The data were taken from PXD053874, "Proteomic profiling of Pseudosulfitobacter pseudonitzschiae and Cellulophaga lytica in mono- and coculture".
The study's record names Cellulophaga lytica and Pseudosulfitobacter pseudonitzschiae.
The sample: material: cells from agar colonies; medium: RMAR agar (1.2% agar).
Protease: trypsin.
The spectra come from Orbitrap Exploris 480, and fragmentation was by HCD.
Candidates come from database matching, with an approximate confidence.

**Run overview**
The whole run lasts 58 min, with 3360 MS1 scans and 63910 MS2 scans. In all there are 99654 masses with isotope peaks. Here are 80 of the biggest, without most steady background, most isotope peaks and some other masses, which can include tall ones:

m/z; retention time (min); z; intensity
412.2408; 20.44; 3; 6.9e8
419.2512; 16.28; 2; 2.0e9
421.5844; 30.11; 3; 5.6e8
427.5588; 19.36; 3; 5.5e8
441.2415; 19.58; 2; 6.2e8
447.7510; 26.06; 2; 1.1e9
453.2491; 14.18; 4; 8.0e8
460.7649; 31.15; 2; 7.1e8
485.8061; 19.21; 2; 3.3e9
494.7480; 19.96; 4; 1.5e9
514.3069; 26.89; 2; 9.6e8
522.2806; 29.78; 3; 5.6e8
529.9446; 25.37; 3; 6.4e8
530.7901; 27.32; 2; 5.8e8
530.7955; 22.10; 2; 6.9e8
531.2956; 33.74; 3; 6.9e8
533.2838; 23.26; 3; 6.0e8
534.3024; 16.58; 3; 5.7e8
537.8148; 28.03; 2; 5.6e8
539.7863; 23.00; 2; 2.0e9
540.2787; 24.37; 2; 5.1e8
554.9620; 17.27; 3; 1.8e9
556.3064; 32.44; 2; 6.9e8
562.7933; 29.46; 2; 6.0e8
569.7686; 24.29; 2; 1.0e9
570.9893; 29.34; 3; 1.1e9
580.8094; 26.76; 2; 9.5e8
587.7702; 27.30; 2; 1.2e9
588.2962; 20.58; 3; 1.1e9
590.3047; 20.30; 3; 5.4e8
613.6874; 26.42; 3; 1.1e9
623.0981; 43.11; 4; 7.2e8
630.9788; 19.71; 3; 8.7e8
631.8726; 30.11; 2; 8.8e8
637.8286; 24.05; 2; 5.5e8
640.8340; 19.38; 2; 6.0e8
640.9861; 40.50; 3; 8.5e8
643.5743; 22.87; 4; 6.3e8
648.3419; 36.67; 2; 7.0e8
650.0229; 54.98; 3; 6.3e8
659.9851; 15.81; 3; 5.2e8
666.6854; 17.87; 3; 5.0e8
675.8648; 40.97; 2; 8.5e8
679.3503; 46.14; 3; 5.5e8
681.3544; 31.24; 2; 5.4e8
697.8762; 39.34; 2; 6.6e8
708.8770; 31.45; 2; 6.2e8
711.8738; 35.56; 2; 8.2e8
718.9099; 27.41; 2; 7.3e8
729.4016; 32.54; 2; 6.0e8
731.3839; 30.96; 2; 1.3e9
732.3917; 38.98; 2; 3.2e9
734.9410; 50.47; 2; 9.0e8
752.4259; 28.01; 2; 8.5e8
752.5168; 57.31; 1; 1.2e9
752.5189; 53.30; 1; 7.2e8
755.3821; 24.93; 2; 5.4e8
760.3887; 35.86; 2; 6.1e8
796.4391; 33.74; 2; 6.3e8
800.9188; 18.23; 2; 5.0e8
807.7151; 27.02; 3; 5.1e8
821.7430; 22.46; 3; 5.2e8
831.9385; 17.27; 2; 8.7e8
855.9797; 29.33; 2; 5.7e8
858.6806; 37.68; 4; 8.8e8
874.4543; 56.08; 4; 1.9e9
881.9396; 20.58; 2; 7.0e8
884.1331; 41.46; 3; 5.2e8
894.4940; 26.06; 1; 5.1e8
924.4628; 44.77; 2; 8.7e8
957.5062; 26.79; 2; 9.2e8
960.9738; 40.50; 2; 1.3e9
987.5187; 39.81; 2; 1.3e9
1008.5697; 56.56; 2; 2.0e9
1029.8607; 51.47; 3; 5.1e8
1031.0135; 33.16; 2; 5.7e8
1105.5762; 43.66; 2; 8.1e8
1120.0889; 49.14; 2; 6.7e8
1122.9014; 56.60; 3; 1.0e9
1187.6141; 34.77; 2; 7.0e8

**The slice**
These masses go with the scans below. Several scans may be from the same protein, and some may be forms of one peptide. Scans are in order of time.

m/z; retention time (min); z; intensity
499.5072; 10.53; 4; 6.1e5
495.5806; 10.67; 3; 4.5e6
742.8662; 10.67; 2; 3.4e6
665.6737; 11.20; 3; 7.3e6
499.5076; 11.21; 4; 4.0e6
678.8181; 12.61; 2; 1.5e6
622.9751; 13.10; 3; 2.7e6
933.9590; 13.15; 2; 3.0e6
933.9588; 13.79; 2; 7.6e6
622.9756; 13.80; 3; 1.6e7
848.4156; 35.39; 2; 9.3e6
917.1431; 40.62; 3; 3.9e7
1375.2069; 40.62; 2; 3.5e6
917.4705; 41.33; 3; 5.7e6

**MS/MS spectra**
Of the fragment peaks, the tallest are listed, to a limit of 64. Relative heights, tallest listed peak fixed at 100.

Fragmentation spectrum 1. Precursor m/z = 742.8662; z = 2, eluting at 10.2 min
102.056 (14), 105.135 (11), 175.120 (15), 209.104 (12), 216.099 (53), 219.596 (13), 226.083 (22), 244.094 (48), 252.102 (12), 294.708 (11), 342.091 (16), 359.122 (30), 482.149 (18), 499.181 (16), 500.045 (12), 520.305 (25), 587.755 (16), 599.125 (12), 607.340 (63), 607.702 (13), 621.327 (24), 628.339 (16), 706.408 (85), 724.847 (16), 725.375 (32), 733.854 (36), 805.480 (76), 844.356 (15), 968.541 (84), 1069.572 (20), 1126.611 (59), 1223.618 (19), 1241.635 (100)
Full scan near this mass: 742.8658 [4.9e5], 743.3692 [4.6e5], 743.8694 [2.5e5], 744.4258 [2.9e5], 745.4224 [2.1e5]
Interpreted peaks:
520.305  y5
607.340  y6
706.408  y7
805.480  y8
968.541  y9
1069.572  y10
1126.611  y11
1241.635  y12
621.327  y12++
244.094  b2
359.122  b3
1223.618  y12-H2O
226.083  b2-H2O
342.091  b3-NH3
499.181  b5-H2O
216.099  a2
733.854  parent-H2O++
102.056  immonium E
Ranked matches:
* NEDGTYVVSGSTKK, firm

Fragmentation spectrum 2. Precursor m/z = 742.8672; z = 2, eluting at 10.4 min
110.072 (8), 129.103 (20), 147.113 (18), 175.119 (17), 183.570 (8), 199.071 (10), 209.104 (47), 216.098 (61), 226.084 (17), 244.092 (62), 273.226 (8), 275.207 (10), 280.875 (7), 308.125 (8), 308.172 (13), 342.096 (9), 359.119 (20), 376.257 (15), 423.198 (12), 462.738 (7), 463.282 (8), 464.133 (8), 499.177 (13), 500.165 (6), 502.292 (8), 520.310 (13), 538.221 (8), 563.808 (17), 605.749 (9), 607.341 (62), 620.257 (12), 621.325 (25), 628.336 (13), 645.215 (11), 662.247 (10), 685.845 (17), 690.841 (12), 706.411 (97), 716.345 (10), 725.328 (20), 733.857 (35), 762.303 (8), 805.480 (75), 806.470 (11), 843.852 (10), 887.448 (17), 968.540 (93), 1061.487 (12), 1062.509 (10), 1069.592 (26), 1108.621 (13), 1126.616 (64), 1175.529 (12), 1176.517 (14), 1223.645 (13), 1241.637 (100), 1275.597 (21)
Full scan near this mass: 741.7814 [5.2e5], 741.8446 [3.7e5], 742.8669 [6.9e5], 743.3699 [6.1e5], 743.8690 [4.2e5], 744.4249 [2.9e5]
Same precursor as scan 1 and at about the same time. The peaks in common include scan 1's y6, y7, y8, y9, y10, y11, y12 and y12++.
Interpreted peaks:
147.113  y1
275.207  y2
376.257  y3
463.282  y4
520.310  y5
607.341  y6
706.411  y7
805.480  y8
968.540  y9
1069.592  y10
1126.616  y11
563.808  y11++
1241.637  y12
621.325  y12++
685.845  y13++
244.092  b2
359.119  b3
129.103  y1-H2O
502.292  y5-H2O
1108.621  y11-H2O
1223.645  y12-H2O
226.084  b2-H2O
342.096  b3-NH3
499.177  b5-H2O
500.165  b5-NH3
662.247  b6-H2O
762.303  b7-NH3
216.098  a2
733.857  parent-H2O++
Ranked matches:
* NEDGTYVVSGSTKK, firm

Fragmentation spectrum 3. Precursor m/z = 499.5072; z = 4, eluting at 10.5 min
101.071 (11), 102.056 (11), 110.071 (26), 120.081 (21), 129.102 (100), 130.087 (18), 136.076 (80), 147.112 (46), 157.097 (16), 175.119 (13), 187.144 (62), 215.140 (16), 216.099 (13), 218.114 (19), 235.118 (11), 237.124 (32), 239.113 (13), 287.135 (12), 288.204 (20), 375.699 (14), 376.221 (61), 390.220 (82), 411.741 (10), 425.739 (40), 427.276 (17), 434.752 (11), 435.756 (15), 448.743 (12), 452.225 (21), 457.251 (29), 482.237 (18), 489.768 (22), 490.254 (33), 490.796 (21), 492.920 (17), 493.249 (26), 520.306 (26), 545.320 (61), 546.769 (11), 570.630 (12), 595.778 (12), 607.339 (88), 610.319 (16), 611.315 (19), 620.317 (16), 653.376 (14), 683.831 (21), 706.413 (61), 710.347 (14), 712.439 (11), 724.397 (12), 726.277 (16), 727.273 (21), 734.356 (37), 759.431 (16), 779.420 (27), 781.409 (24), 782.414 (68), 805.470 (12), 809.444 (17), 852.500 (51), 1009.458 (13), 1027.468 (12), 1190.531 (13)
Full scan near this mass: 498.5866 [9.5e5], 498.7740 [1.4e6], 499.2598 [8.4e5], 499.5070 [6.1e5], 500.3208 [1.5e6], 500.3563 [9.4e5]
Against scan 2, the neutral mass is about 510.28 Da heavier. The peaks in common include scan 2's y1, y5, y6, y7 and y8.
Interpreted peaks:
147.112  y1
520.306  y5
607.339  y6
706.413  y7
805.470  y8
570.630  y16+++
157.097  b2
1027.468  b10
1190.531  b11
595.778  b11++
130.087  y1-NH3
734.356  y14-NH3++
1009.458  b10-H2O
129.102  a2
102.056  immonium E
136.076  immonium Y
Ranked matches:
* VGEPKNEDGTYVVSGSTKK, good

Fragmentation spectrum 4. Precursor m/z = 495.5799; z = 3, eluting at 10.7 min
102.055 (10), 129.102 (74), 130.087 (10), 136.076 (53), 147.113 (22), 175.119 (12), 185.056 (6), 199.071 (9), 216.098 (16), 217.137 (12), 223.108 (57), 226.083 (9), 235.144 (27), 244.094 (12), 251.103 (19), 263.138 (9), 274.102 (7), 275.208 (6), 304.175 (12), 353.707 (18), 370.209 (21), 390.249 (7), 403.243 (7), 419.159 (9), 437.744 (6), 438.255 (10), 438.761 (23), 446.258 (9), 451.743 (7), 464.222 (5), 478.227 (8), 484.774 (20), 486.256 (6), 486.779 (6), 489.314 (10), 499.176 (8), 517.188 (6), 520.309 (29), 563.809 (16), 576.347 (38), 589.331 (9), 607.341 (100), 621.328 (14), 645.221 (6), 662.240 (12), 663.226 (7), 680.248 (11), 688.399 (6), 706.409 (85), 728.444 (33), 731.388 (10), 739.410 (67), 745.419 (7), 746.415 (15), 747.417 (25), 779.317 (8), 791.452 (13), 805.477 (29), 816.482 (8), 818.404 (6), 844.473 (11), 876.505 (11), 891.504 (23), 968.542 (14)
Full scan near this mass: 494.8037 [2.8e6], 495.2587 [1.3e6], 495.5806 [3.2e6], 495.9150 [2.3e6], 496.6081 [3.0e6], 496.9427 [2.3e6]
The same neutral mass as scan 1, at another charge and at about the same time. Shared peaks include that scan's b2, y5, y6, y7, y8, y9 and y12++.
Interpreted peaks:
147.113  y1
275.208  y2
520.309  y5
607.341  y6
304.175  y6++
706.409  y7
353.707  y7++
805.477  y8
403.243  y8++
968.542  y9
484.774  y9++
563.809  y11++
621.328  y12++
244.094  b2
517.188  b5
680.248  b6
779.317  b7
129.102  y1-H2O
130.087  y1-NH3
446.258  y4-NH3
589.331  y6-H2O
688.399  y7-H2O
226.083  b2-H2O
499.176  b5-H2O
662.240  b6-H2O
663.226  b6-NH3
216.098  a2
235.144  internal-YV-CO
263.138  internal-YV
274.102  internal-DGT
102.055  immonium E
136.076  immonium Y
Ranked matches:
* NEDGTYVVSGSTKK, firm
Likely co-fragmented peptide: SYYSVSKR/2 at m/z 495.26, with y1 175.119, b2 251.103, y3 390.249, y4 489.314, y5 576.347, y6 739.410

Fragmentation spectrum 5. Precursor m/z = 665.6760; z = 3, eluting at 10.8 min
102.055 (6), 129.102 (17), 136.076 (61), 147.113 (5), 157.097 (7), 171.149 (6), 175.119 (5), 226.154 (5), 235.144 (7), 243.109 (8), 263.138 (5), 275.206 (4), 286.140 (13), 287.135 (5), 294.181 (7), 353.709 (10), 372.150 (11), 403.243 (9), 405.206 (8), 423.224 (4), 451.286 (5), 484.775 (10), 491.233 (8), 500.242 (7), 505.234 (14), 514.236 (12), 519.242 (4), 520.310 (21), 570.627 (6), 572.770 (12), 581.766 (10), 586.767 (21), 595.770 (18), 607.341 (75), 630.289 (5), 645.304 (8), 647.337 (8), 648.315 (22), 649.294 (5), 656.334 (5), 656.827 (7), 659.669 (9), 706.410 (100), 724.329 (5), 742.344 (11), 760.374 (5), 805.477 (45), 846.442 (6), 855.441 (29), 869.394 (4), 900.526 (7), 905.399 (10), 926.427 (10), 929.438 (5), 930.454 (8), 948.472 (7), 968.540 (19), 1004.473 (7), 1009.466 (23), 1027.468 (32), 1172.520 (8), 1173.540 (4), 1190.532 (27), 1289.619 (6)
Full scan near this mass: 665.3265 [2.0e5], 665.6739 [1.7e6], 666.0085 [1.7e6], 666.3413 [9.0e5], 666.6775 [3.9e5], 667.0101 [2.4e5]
Same neutral mass as scan 3, in a different charge state and at about the same time. The peaks in common include that scan's b11, b11++, y1, y5, y6, y7, y8 and y16+++.
Interpreted peaks:
147.113  y1
275.206  y2
520.310  y5
607.341  y6
706.410  y7
353.709  y7++
805.477  y8
403.243  y8++
968.540  y9
484.775  y9++
855.441  y16++
570.627  y16+++
948.472  y18++
157.097  b2
286.140  b3
869.394  b8
926.427  b9
1027.468  b10
514.236  b10++
1190.532  b11
595.770  b11++
645.304  b12++
846.442  y16-H2O++
1009.466  b10-H2O
505.234  b10-H2O++
1172.520  b11-H2O
586.767  b11-H2O++
129.102  a2
659.669  parent-H2O+++
226.154  internal-PK
235.144  internal-YV-CO
263.138  internal-YV
102.055  immonium E
136.076  immonium Y
Ranked matches:
* VGEPKNEDGTYVVSGSTKK, firm

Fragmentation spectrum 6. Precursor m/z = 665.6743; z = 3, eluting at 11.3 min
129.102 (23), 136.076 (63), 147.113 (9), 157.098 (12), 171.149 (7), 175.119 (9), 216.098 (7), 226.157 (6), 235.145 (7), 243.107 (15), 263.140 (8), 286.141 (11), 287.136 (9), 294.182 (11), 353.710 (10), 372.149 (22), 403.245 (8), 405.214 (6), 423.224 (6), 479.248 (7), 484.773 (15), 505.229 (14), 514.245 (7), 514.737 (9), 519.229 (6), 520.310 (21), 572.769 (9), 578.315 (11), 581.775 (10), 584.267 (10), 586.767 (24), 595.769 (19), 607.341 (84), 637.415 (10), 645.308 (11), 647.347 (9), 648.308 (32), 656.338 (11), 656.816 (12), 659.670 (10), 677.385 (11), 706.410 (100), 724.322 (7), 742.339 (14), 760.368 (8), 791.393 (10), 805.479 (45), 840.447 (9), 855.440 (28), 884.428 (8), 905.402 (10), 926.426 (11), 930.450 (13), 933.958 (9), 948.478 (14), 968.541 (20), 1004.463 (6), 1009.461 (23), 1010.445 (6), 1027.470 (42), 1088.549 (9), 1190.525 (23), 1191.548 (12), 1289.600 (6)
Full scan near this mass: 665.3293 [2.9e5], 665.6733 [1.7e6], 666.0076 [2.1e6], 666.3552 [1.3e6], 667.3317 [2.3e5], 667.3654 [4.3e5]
The same neutral mass as scan 3, at another charge. Shared peaks include scan 3's b10, b11, b11++, y1, y5, y6, y7 and y8.
Interpreted peaks:
147.113  y1
520.310  y5
607.341  y6
706.410  y7
353.710  y7++
805.479  y8
403.245  y8++
968.541  y9
484.773  y9++
855.440  y16++
948.478  y18++
157.098  b2
286.141  b3
926.426  b9
1027.470  b10
514.245  b10++
1190.525  b11
595.769  b11++
1289.600  b12
645.308  b12++
1009.461  b10-H2O
1010.445  b10-NH3
505.229  b10-H2O++
586.767  b11-H2O++
129.102  a2
659.670  parent-H2O+++
226.157  internal-PK
235.145  internal-YV-CO
263.140  internal-YV
584.267  internal-PKNED
136.076  immonium Y
Ranked matches:
* VGEPKNEDGTYVVSGSTKK, firm

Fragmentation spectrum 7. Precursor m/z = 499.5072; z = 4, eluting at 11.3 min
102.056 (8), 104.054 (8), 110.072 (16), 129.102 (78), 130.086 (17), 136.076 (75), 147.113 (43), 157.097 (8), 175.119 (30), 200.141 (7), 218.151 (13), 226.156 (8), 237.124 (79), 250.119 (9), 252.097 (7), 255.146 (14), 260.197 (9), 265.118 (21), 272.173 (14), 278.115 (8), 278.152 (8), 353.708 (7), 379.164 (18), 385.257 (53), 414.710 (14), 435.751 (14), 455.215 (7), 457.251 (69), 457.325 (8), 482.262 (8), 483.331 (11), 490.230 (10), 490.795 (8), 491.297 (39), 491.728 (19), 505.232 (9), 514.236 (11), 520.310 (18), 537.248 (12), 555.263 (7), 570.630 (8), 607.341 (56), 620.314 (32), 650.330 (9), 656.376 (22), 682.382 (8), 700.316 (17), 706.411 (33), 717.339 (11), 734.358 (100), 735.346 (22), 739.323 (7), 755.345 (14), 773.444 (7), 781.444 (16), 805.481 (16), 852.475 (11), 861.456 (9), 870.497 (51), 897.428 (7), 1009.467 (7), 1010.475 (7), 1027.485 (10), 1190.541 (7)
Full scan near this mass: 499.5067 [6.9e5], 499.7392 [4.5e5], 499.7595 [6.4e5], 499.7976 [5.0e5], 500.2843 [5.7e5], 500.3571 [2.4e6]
The same precursor as scan 3. Recurring here: scan 3's b10, b11, y1, y5, y6, y7, y8 and y16+++.
Interpreted peaks:
147.113  y1
520.310  y5
607.341  y6
706.411  y7
353.708  y7++
805.481  y8
570.630  y16+++
157.097  b2
1027.485  b10
514.236  b10++
1190.541  b11
130.086  y1-NH3
734.358  y14-NH3++
1009.467  b10-H2O
505.232  b10-H2O++
129.102  a2
102.056  immonium E
136.076  immonium Y
1010.475  b10-H2O iso1
Ranked matches:
* VGEPKNEDGTYVVSGSTKK, good
Likely co-fragmented peptide: TYNYPQGR/2 at m/z 499.74, with y1 175.119, b2 265.118, b3 379.164, y4 457.251, y5 620.314, y7 897.428

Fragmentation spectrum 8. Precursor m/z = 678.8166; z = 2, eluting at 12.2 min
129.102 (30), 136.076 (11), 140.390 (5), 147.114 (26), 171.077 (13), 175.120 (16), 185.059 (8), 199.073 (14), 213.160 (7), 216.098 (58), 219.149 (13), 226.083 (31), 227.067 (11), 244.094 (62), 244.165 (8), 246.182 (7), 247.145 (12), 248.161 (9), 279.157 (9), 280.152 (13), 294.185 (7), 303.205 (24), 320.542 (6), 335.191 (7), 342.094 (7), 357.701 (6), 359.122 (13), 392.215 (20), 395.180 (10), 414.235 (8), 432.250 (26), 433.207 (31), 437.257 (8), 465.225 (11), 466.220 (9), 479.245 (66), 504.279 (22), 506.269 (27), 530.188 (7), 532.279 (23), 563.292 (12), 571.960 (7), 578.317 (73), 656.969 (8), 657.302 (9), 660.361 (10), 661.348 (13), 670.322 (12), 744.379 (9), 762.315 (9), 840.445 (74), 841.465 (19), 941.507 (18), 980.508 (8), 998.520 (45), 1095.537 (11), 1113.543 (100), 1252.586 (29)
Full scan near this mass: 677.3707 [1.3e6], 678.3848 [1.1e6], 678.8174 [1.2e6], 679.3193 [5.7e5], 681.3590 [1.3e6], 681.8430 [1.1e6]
Against scan 1, this peptide measures about 128.10 Da lighter. The peaks in common include scan 1's b2 and b3. Shifted by that mass: scan 1's y5 to 392.215 (y4 here), y6 to 479.245 (y5 here), y7 to 578.317 (y6 here), y9 to 840.445 (y8 here), y11 to 998.520 (y10 here).
Interpreted peaks:
147.114  y1
248.161  y2
335.191  y3
392.215  y4
479.245  y5
578.317  y6
840.445  y8
941.507  y9
998.520  y10
1113.543  y11
244.094  b2
359.122  b3
129.102  y1-H2O
660.361  y7-NH3
980.508  y10-H2O
1095.537  y11-H2O
226.083  b2-H2O
227.067  b2-NH3
342.094  b3-NH3
216.098  a2
136.076  immonium Y
Ranked matches:
* NEDGTYVVSGSTK, firm

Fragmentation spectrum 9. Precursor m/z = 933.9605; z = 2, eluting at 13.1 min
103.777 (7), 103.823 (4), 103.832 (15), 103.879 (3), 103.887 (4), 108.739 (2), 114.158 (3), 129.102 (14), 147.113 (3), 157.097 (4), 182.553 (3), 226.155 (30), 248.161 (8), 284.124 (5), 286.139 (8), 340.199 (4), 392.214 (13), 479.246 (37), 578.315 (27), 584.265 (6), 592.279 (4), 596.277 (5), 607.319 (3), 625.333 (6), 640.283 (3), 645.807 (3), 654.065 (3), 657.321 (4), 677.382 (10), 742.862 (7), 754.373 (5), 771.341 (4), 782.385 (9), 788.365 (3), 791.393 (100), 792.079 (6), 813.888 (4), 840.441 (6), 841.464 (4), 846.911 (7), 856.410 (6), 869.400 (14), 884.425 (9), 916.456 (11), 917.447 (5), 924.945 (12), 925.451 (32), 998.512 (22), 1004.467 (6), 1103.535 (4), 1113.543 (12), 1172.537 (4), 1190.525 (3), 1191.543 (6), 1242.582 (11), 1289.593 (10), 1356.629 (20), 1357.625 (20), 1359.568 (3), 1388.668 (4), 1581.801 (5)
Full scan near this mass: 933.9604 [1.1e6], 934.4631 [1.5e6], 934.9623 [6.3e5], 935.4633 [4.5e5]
Relative to scan 3, the neutral mass is about 128.09 Da lighter. Recurring here: that scan's b2, b11 and y1. Moved by the same mass: that scan's y5 to 392.214 (y4 here), y6 to 479.246 (y5 here), y7 to 578.315 (y6 here), y8 to 677.382 (y7 here).
Interpreted peaks:
147.113  y1
248.161  y2
392.214  y4
479.246  y5
578.315  y6
677.382  y7
840.441  y8
998.512  y10
1113.543  y11
1242.582  y12
1356.629  y13
742.862  y14++
791.393  y15++
884.425  y17++
157.097  b2
286.139  b3
625.333  b6
754.373  b7
869.400  b8
1190.525  b11
1289.593  b12
1388.668  b13
782.385  y15-H2O++
846.911  y16-H2O++
607.319  b6-H2O
129.102  a2
924.945  parent-H2O++
925.451  parent-NH3++
226.155  internal-PK
284.124  internal-GEP
340.199  internal-PKN
584.265  internal-PKNED
1357.625  y13 iso1
Ranked matches:
* VGEPKNEDGTYVVSGSTK, firm

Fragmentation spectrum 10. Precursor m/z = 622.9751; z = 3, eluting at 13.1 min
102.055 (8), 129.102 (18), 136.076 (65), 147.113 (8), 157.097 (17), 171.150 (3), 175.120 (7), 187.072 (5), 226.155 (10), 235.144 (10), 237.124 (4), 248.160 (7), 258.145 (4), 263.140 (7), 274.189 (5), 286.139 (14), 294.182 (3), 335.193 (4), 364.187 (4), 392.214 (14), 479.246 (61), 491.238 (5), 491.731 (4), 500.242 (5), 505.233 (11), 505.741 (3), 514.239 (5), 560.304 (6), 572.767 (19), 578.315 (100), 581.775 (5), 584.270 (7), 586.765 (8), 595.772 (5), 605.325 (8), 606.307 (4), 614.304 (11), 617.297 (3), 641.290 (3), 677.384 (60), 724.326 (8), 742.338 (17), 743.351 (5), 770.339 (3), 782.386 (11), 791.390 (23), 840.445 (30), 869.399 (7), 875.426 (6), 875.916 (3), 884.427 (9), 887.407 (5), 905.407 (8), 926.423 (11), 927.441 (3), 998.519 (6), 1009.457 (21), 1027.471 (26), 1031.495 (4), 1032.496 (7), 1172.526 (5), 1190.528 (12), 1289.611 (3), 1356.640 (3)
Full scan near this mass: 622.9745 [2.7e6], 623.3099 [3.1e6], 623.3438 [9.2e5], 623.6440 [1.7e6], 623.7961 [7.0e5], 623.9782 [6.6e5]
Same neutral mass as scan 9, at another charge and at about the same time. Shared peaks include scan 9's y5, y6, y7, y8, y10, y13, y15++ and y17++.
Interpreted peaks:
147.113  y1
248.160  y2
335.193  y3
392.214  y4
479.246  y5
578.315  y6
677.384  y7
840.445  y8
998.519  y10
1356.640  y13
791.390  y15++
884.427  y17++
157.097  b2
286.139  b3
869.399  b8
926.423  b9
1027.471  b10
514.239  b10++
1190.528  b11
595.772  b11++
1289.611  b12
560.304  y6-H2O
782.386  y15-H2O++
875.426  y17-H2O++
875.916  y17-NH3++
1009.457  b10-H2O
505.233  b10-H2O++
1172.526  b11-H2O
586.765  b11-H2O++
129.102  a2
258.145  a3
617.297  parent-NH3+++
187.072  internal-GE
226.155  internal-PK
235.144  internal-YV-CO
263.140  internal-YV
364.187  internal-TYV
584.270  internal-PKNED
641.290  internal-PKNEDG
102.055  immonium E
136.076  immonium Y
Ranked matches:
* VGEPKNEDGTYVVSGSTK, firm

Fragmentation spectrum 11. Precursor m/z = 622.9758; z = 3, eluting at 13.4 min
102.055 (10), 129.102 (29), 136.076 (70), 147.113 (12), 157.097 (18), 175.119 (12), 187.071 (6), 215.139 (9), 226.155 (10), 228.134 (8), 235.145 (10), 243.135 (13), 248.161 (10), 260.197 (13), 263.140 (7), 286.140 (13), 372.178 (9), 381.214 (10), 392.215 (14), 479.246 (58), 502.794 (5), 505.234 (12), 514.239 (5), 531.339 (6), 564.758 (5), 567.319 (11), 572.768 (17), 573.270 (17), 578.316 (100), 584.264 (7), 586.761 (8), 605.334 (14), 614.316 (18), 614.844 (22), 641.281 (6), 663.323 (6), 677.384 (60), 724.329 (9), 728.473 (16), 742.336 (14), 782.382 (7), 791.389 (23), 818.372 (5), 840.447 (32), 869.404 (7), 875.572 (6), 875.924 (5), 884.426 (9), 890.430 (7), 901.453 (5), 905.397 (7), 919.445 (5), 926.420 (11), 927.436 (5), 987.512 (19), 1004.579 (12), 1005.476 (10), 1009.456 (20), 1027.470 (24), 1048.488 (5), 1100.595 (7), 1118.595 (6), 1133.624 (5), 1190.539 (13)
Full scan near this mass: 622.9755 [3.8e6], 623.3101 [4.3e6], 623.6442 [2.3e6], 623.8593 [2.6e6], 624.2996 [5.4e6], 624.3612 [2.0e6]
The same neutral mass as scan 9, at another charge and at about the same time. Shared peaks include that scan's y2, y4, y5, y6, y7, y8, y15++ and y17++.
Interpreted peaks:
147.113  y1
248.161  y2
392.215  y4
479.246  y5
578.316  y6
677.384  y7
840.447  y8
791.389  y15++
884.426  y17++
157.097  b2
286.140  b3
869.404  b8
926.420  b9
1027.470  b10
514.239  b10++
1190.539  b11
782.382  y15-H2O++
1009.456  b10-H2O
505.234  b10-H2O++
586.761  b11-H2O++
129.102  a2
187.071  internal-GE
226.155  internal-PK
235.145  internal-YV-CO
263.140  internal-YV
102.055  immonium E
136.076  immonium Y
Ranked matches:
* VGEPKNEDGTYVVSGSTK, firm

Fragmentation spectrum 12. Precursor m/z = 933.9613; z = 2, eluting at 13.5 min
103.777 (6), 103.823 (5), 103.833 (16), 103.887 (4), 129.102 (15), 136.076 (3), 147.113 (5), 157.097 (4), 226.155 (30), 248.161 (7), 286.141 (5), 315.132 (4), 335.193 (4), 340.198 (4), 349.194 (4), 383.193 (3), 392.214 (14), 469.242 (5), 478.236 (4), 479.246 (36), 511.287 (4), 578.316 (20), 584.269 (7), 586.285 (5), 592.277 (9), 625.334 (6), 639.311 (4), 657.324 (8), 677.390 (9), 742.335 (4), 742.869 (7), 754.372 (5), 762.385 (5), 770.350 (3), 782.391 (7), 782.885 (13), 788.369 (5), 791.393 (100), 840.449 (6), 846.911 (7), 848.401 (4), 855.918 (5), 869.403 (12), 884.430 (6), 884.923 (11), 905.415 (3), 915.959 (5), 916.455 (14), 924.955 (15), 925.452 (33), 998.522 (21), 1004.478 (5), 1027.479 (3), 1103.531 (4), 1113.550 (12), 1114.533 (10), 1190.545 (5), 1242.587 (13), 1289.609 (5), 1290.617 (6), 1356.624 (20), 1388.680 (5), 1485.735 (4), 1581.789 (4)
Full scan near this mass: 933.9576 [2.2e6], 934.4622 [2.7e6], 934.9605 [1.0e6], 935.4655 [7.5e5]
Same precursor as scan 9 and at about the same time. Shared peaks include scan 9's y8, y10, y11, y12, y13, y14++, y15++ and y17++.
Interpreted peaks:
147.113  y1
248.161  y2
335.193  y3
392.214  y4
479.246  y5
578.316  y6
677.390  y7
840.449  y8
998.522  y10
1113.550  y11
1242.587  y12
1356.624  y13
742.869  y14++
1581.789  y15
791.393  y15++
855.918  y16++
884.430  y17++
157.097  b2
286.141  b3
383.193  b4
511.287  b5
625.334  b6
754.372  b7
869.403  b8
1027.479  b10
1190.545  b11
1289.609  b12
1388.680  b13
782.391  y15-H2O++
782.885  y15-NH3++
846.911  y16-H2O++
129.102  a2
924.955  parent-H2O++
925.452  parent-NH3++
226.155  internal-PK
340.198  internal-PKN
469.242  internal-EPKN
584.269  internal-PKNED
136.076  immonium Y
884.923  y17++ iso1
1290.617  b12 iso1
Ranked matches:
* VGEPKNEDGTYVVSGSTK, firm

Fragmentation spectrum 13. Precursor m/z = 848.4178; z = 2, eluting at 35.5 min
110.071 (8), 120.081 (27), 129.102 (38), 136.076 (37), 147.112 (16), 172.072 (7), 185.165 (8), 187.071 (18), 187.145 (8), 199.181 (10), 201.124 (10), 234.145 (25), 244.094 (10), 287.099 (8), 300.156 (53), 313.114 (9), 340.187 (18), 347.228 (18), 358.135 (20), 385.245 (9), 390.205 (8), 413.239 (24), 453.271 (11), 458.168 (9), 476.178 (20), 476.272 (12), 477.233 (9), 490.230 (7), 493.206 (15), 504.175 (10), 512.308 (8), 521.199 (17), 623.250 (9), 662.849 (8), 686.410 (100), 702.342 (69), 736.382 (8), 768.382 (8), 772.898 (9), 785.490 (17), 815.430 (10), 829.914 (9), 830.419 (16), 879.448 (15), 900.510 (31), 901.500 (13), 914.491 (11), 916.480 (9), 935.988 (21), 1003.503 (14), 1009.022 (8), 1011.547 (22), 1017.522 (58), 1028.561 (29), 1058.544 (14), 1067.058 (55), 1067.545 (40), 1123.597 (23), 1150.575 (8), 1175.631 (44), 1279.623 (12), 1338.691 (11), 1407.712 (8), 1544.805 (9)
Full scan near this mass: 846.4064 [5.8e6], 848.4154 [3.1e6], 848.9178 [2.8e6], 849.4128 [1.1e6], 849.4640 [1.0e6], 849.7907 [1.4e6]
Interpreted peaks:
147.112  y1
234.145  y2
347.228  y3
476.272  y4
686.410  y6
900.510  y8
1028.561  y9
1175.631  y10
1338.691  y11
187.071  b2
244.094  b3
358.135  b4
521.199  b5
129.102  y1-H2O
1011.547  y9-NH3
504.175  b5-NH3
493.206  a5
287.099  internal-DGN
340.187  internal-PLE
453.271  internal-PLEI
490.230  internal-FQDV
120.081  immonium F
136.076  immonium Y
Ranked matches:
* ADGNYFQDVPLEISK, firm

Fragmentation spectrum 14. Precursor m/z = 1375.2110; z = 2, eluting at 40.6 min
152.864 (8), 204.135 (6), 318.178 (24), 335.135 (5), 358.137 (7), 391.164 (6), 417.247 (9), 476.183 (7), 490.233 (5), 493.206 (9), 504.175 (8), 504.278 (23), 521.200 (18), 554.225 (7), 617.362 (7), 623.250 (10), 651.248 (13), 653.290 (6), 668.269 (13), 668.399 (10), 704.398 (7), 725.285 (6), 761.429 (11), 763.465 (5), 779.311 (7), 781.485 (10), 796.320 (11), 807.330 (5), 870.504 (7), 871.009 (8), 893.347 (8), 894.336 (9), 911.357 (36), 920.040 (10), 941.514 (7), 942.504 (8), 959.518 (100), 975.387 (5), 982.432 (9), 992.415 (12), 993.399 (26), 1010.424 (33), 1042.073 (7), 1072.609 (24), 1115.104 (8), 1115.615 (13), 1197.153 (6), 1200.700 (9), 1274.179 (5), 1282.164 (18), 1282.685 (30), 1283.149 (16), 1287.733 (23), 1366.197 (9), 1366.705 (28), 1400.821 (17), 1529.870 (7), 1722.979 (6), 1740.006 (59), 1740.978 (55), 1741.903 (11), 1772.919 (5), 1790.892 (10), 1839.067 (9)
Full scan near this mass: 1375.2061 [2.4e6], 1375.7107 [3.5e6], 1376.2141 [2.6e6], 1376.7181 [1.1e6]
Relative to scan 13, this peptide measures about 1053.59 Da heavier. Shared peaks include scan 13's b4 and b5. Moved by the same mass: that scan's y1 to 1200.700 (y12 here), y2 to 1287.733 (y13 here), y3 to 1400.821 (y14 here), y4 to 1529.870 (y15 here), y6 to 1740.006 (y17 here).
Interpreted peaks:
204.135  y2
318.178  y3
417.247  y4
504.278  y5
617.362  y6
704.398  y7
761.429  y8
959.518  y10
1072.609  y11
1200.700  y12
1287.733  y13
1400.821  y14
1529.870  y15
1740.006  y17
870.504  y17++
1839.067  y18
920.040  y18++
1115.104  y21++
1282.164  y24++
358.137  b4
521.200  b5
668.269  b6
796.320  b7
911.357  b8
1010.424  b9
1790.892  b16
941.514  y10-H2O
942.504  y10-NH3
1722.979  y17-NH3
504.175  b5-NH3
651.248  b6-NH3
779.311  b7-NH3
893.347  b8-H2O
894.336  b8-NH3
992.415  b9-H2O
993.399  b9-NH3
1772.919  b16-H2O
493.206  a5
982.432  a9
1366.197  parent-H2O++
1366.705  parent-NH3++
335.135  internal-GNY
391.164  internal-FQD
490.233  internal-FQDV
554.225  internal-YFQD
668.399  internal-PLEISK
871.009  y17++ iso1
1115.615  y21++ iso1
Ranked matches:
* ADGNYFQDVPLEISKLPTGSLSVNGK, firm

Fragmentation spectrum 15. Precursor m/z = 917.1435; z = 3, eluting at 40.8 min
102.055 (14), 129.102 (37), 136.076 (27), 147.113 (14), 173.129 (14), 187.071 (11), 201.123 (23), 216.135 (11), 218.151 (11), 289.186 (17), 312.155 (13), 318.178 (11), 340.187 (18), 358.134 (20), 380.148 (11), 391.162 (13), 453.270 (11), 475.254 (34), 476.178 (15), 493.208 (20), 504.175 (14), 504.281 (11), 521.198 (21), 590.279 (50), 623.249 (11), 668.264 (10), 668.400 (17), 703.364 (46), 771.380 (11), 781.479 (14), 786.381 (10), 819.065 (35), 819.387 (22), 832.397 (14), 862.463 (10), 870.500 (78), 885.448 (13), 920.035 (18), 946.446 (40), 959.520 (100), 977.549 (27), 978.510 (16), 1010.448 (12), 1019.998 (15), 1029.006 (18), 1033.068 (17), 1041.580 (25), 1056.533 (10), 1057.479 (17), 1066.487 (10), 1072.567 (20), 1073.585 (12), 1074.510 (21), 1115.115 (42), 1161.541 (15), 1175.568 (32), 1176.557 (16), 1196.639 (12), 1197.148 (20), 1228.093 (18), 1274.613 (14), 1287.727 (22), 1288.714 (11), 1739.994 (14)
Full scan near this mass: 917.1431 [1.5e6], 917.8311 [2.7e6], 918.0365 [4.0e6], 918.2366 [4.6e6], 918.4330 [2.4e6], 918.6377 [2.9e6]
The same neutral mass as scan 14, at another charge and at about the same time. Shared peaks include scan 14's y3, y5, y10, y13, y17, y17++, y18++ and y21++.
Interpreted peaks:
147.113  y1
318.178  y3
504.281  y5
862.463  y9
959.520  y10
1287.727  y13
1739.994  y17
870.500  y17++
920.035  y18++
977.549  y19++
1041.580  y20++
1115.115  y21++
1196.639  y22++
187.071  b2
358.134  b4
521.198  b5
668.264  b6
129.102  y1-H2O
1033.068  y20-NH3++
504.175  b5-NH3
493.208  a5
312.155  internal-DVP
340.187  internal-PLE
391.162  internal-FQD
453.270  internal-PLEI
668.400  internal-PLEISK
102.055  immonium E
136.076  immonium Y
1197.148  y22++ iso1
Ranked matches:
* ADGNYFQDVPLEISKLPTGSLSVNGK, firm

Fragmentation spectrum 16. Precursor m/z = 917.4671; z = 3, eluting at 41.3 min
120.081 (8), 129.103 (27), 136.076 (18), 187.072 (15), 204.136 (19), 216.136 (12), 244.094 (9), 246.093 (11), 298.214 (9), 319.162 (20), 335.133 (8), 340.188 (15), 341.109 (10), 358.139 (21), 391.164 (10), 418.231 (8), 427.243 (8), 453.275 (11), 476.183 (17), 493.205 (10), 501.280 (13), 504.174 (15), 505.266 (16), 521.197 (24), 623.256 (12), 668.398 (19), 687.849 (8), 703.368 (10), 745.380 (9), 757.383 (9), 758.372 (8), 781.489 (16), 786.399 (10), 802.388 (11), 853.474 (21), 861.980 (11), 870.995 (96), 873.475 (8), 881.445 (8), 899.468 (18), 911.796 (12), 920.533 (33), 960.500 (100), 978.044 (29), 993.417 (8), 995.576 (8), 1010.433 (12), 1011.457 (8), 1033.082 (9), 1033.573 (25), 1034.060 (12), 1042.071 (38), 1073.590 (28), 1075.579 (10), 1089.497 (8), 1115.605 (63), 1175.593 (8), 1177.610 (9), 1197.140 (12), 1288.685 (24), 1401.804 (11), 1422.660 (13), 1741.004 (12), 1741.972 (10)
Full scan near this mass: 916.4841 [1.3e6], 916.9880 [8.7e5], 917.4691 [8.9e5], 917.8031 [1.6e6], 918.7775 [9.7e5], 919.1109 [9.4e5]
Relative to scan 15, this peptide measures about 0.97 Da heavier. Shared peaks include scan 15's b2, b4 and b5. Moved by the same mass, divided by the ion's charge: that scan's y10 to 960.500, y17++ to 870.995, y18++ to 920.533, y19++ to 978.044, y20++ to 1042.071.
Interpreted peaks:
204.136  y2
319.162  y3
418.231  y4
505.266  y5
960.500  y10
1073.590  y11
1401.804  y14
1741.004  y17
870.995  y17++
920.533  y18++
978.044  y19++
1042.071  y20++
1115.605  y21++
1197.140  y22++
187.072  b2
244.094  b3
358.139  b4
521.197  b5
1010.433  b9
129.103  y1-H2O
745.380  y8-NH3
861.980  y17-H2O++
1033.573  y20-NH3++
341.109  b4-NH3
504.174  b5-NH3
493.205  a5
911.796  parent-NH3+++
216.136  internal-SK
340.188  internal-PLE
391.164  internal-FQD
453.275  internal-PLEI
668.398  internal-PLEISK
120.081  immonium F
136.076  immonium Y
Ranked matches:
* ADGNYFQDVPLEISKLPTGSLSVN(+0.98)GK, firm

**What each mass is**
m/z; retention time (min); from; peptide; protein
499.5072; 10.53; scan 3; VGEPKNEDGTYVVSGSTKK; Peptidase M28 (F0RE03)
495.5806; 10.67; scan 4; NEDGTYVVSGSTKK; Peptidase M28 (F0RE03)
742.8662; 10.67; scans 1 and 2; NEDGTYVVSGSTKK; Peptidase M28 (F0RE03)
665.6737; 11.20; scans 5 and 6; VGEPKNEDGTYVVSGSTKK; Peptidase M28 (F0RE03)
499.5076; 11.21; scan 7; VGEPKNEDGTYVVSGSTKK; Peptidase M28 (F0RE03)
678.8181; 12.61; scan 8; NEDGTYVVSGSTK; Peptidase M28 (F0RE03)
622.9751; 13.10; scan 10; VGEPKNEDGTYVVSGSTK; Peptidase M28 (F0RE03)
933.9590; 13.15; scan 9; VGEPKNEDGTYVVSGSTK; Peptidase M28 (F0RE03)
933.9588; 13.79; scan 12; VGEPKNEDGTYVVSGSTK; Peptidase M28 (F0RE03)
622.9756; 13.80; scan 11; VGEPKNEDGTYVVSGSTK; Peptidase M28 (F0RE03)
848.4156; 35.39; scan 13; ADGNYFQDVPLEISK; Peptidase M28 (F0RE03)
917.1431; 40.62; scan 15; ADGNYFQDVPLEISKLPTGSLSVNGK; Peptidase M28 (F0RE03)
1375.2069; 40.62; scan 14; ADGNYFQDVPLEISKLPTGSLSVNGK; Peptidase M28 (F0RE03)
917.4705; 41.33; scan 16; ADGNYFQDVPLEISKLPTGSLSVN(+0.98)GK; Peptidase M28 (F0RE03)

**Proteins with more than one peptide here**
- Scans 1, 2, 3, 4, 5, 6, 7, 8, 9, 10, 11, 12, 13, 14, 15 and 16: 6 peptides of Peptidase M28 (Celly_3141, F0RE03). These scans cover residues 90-115 and 165-183 of its 520 residues.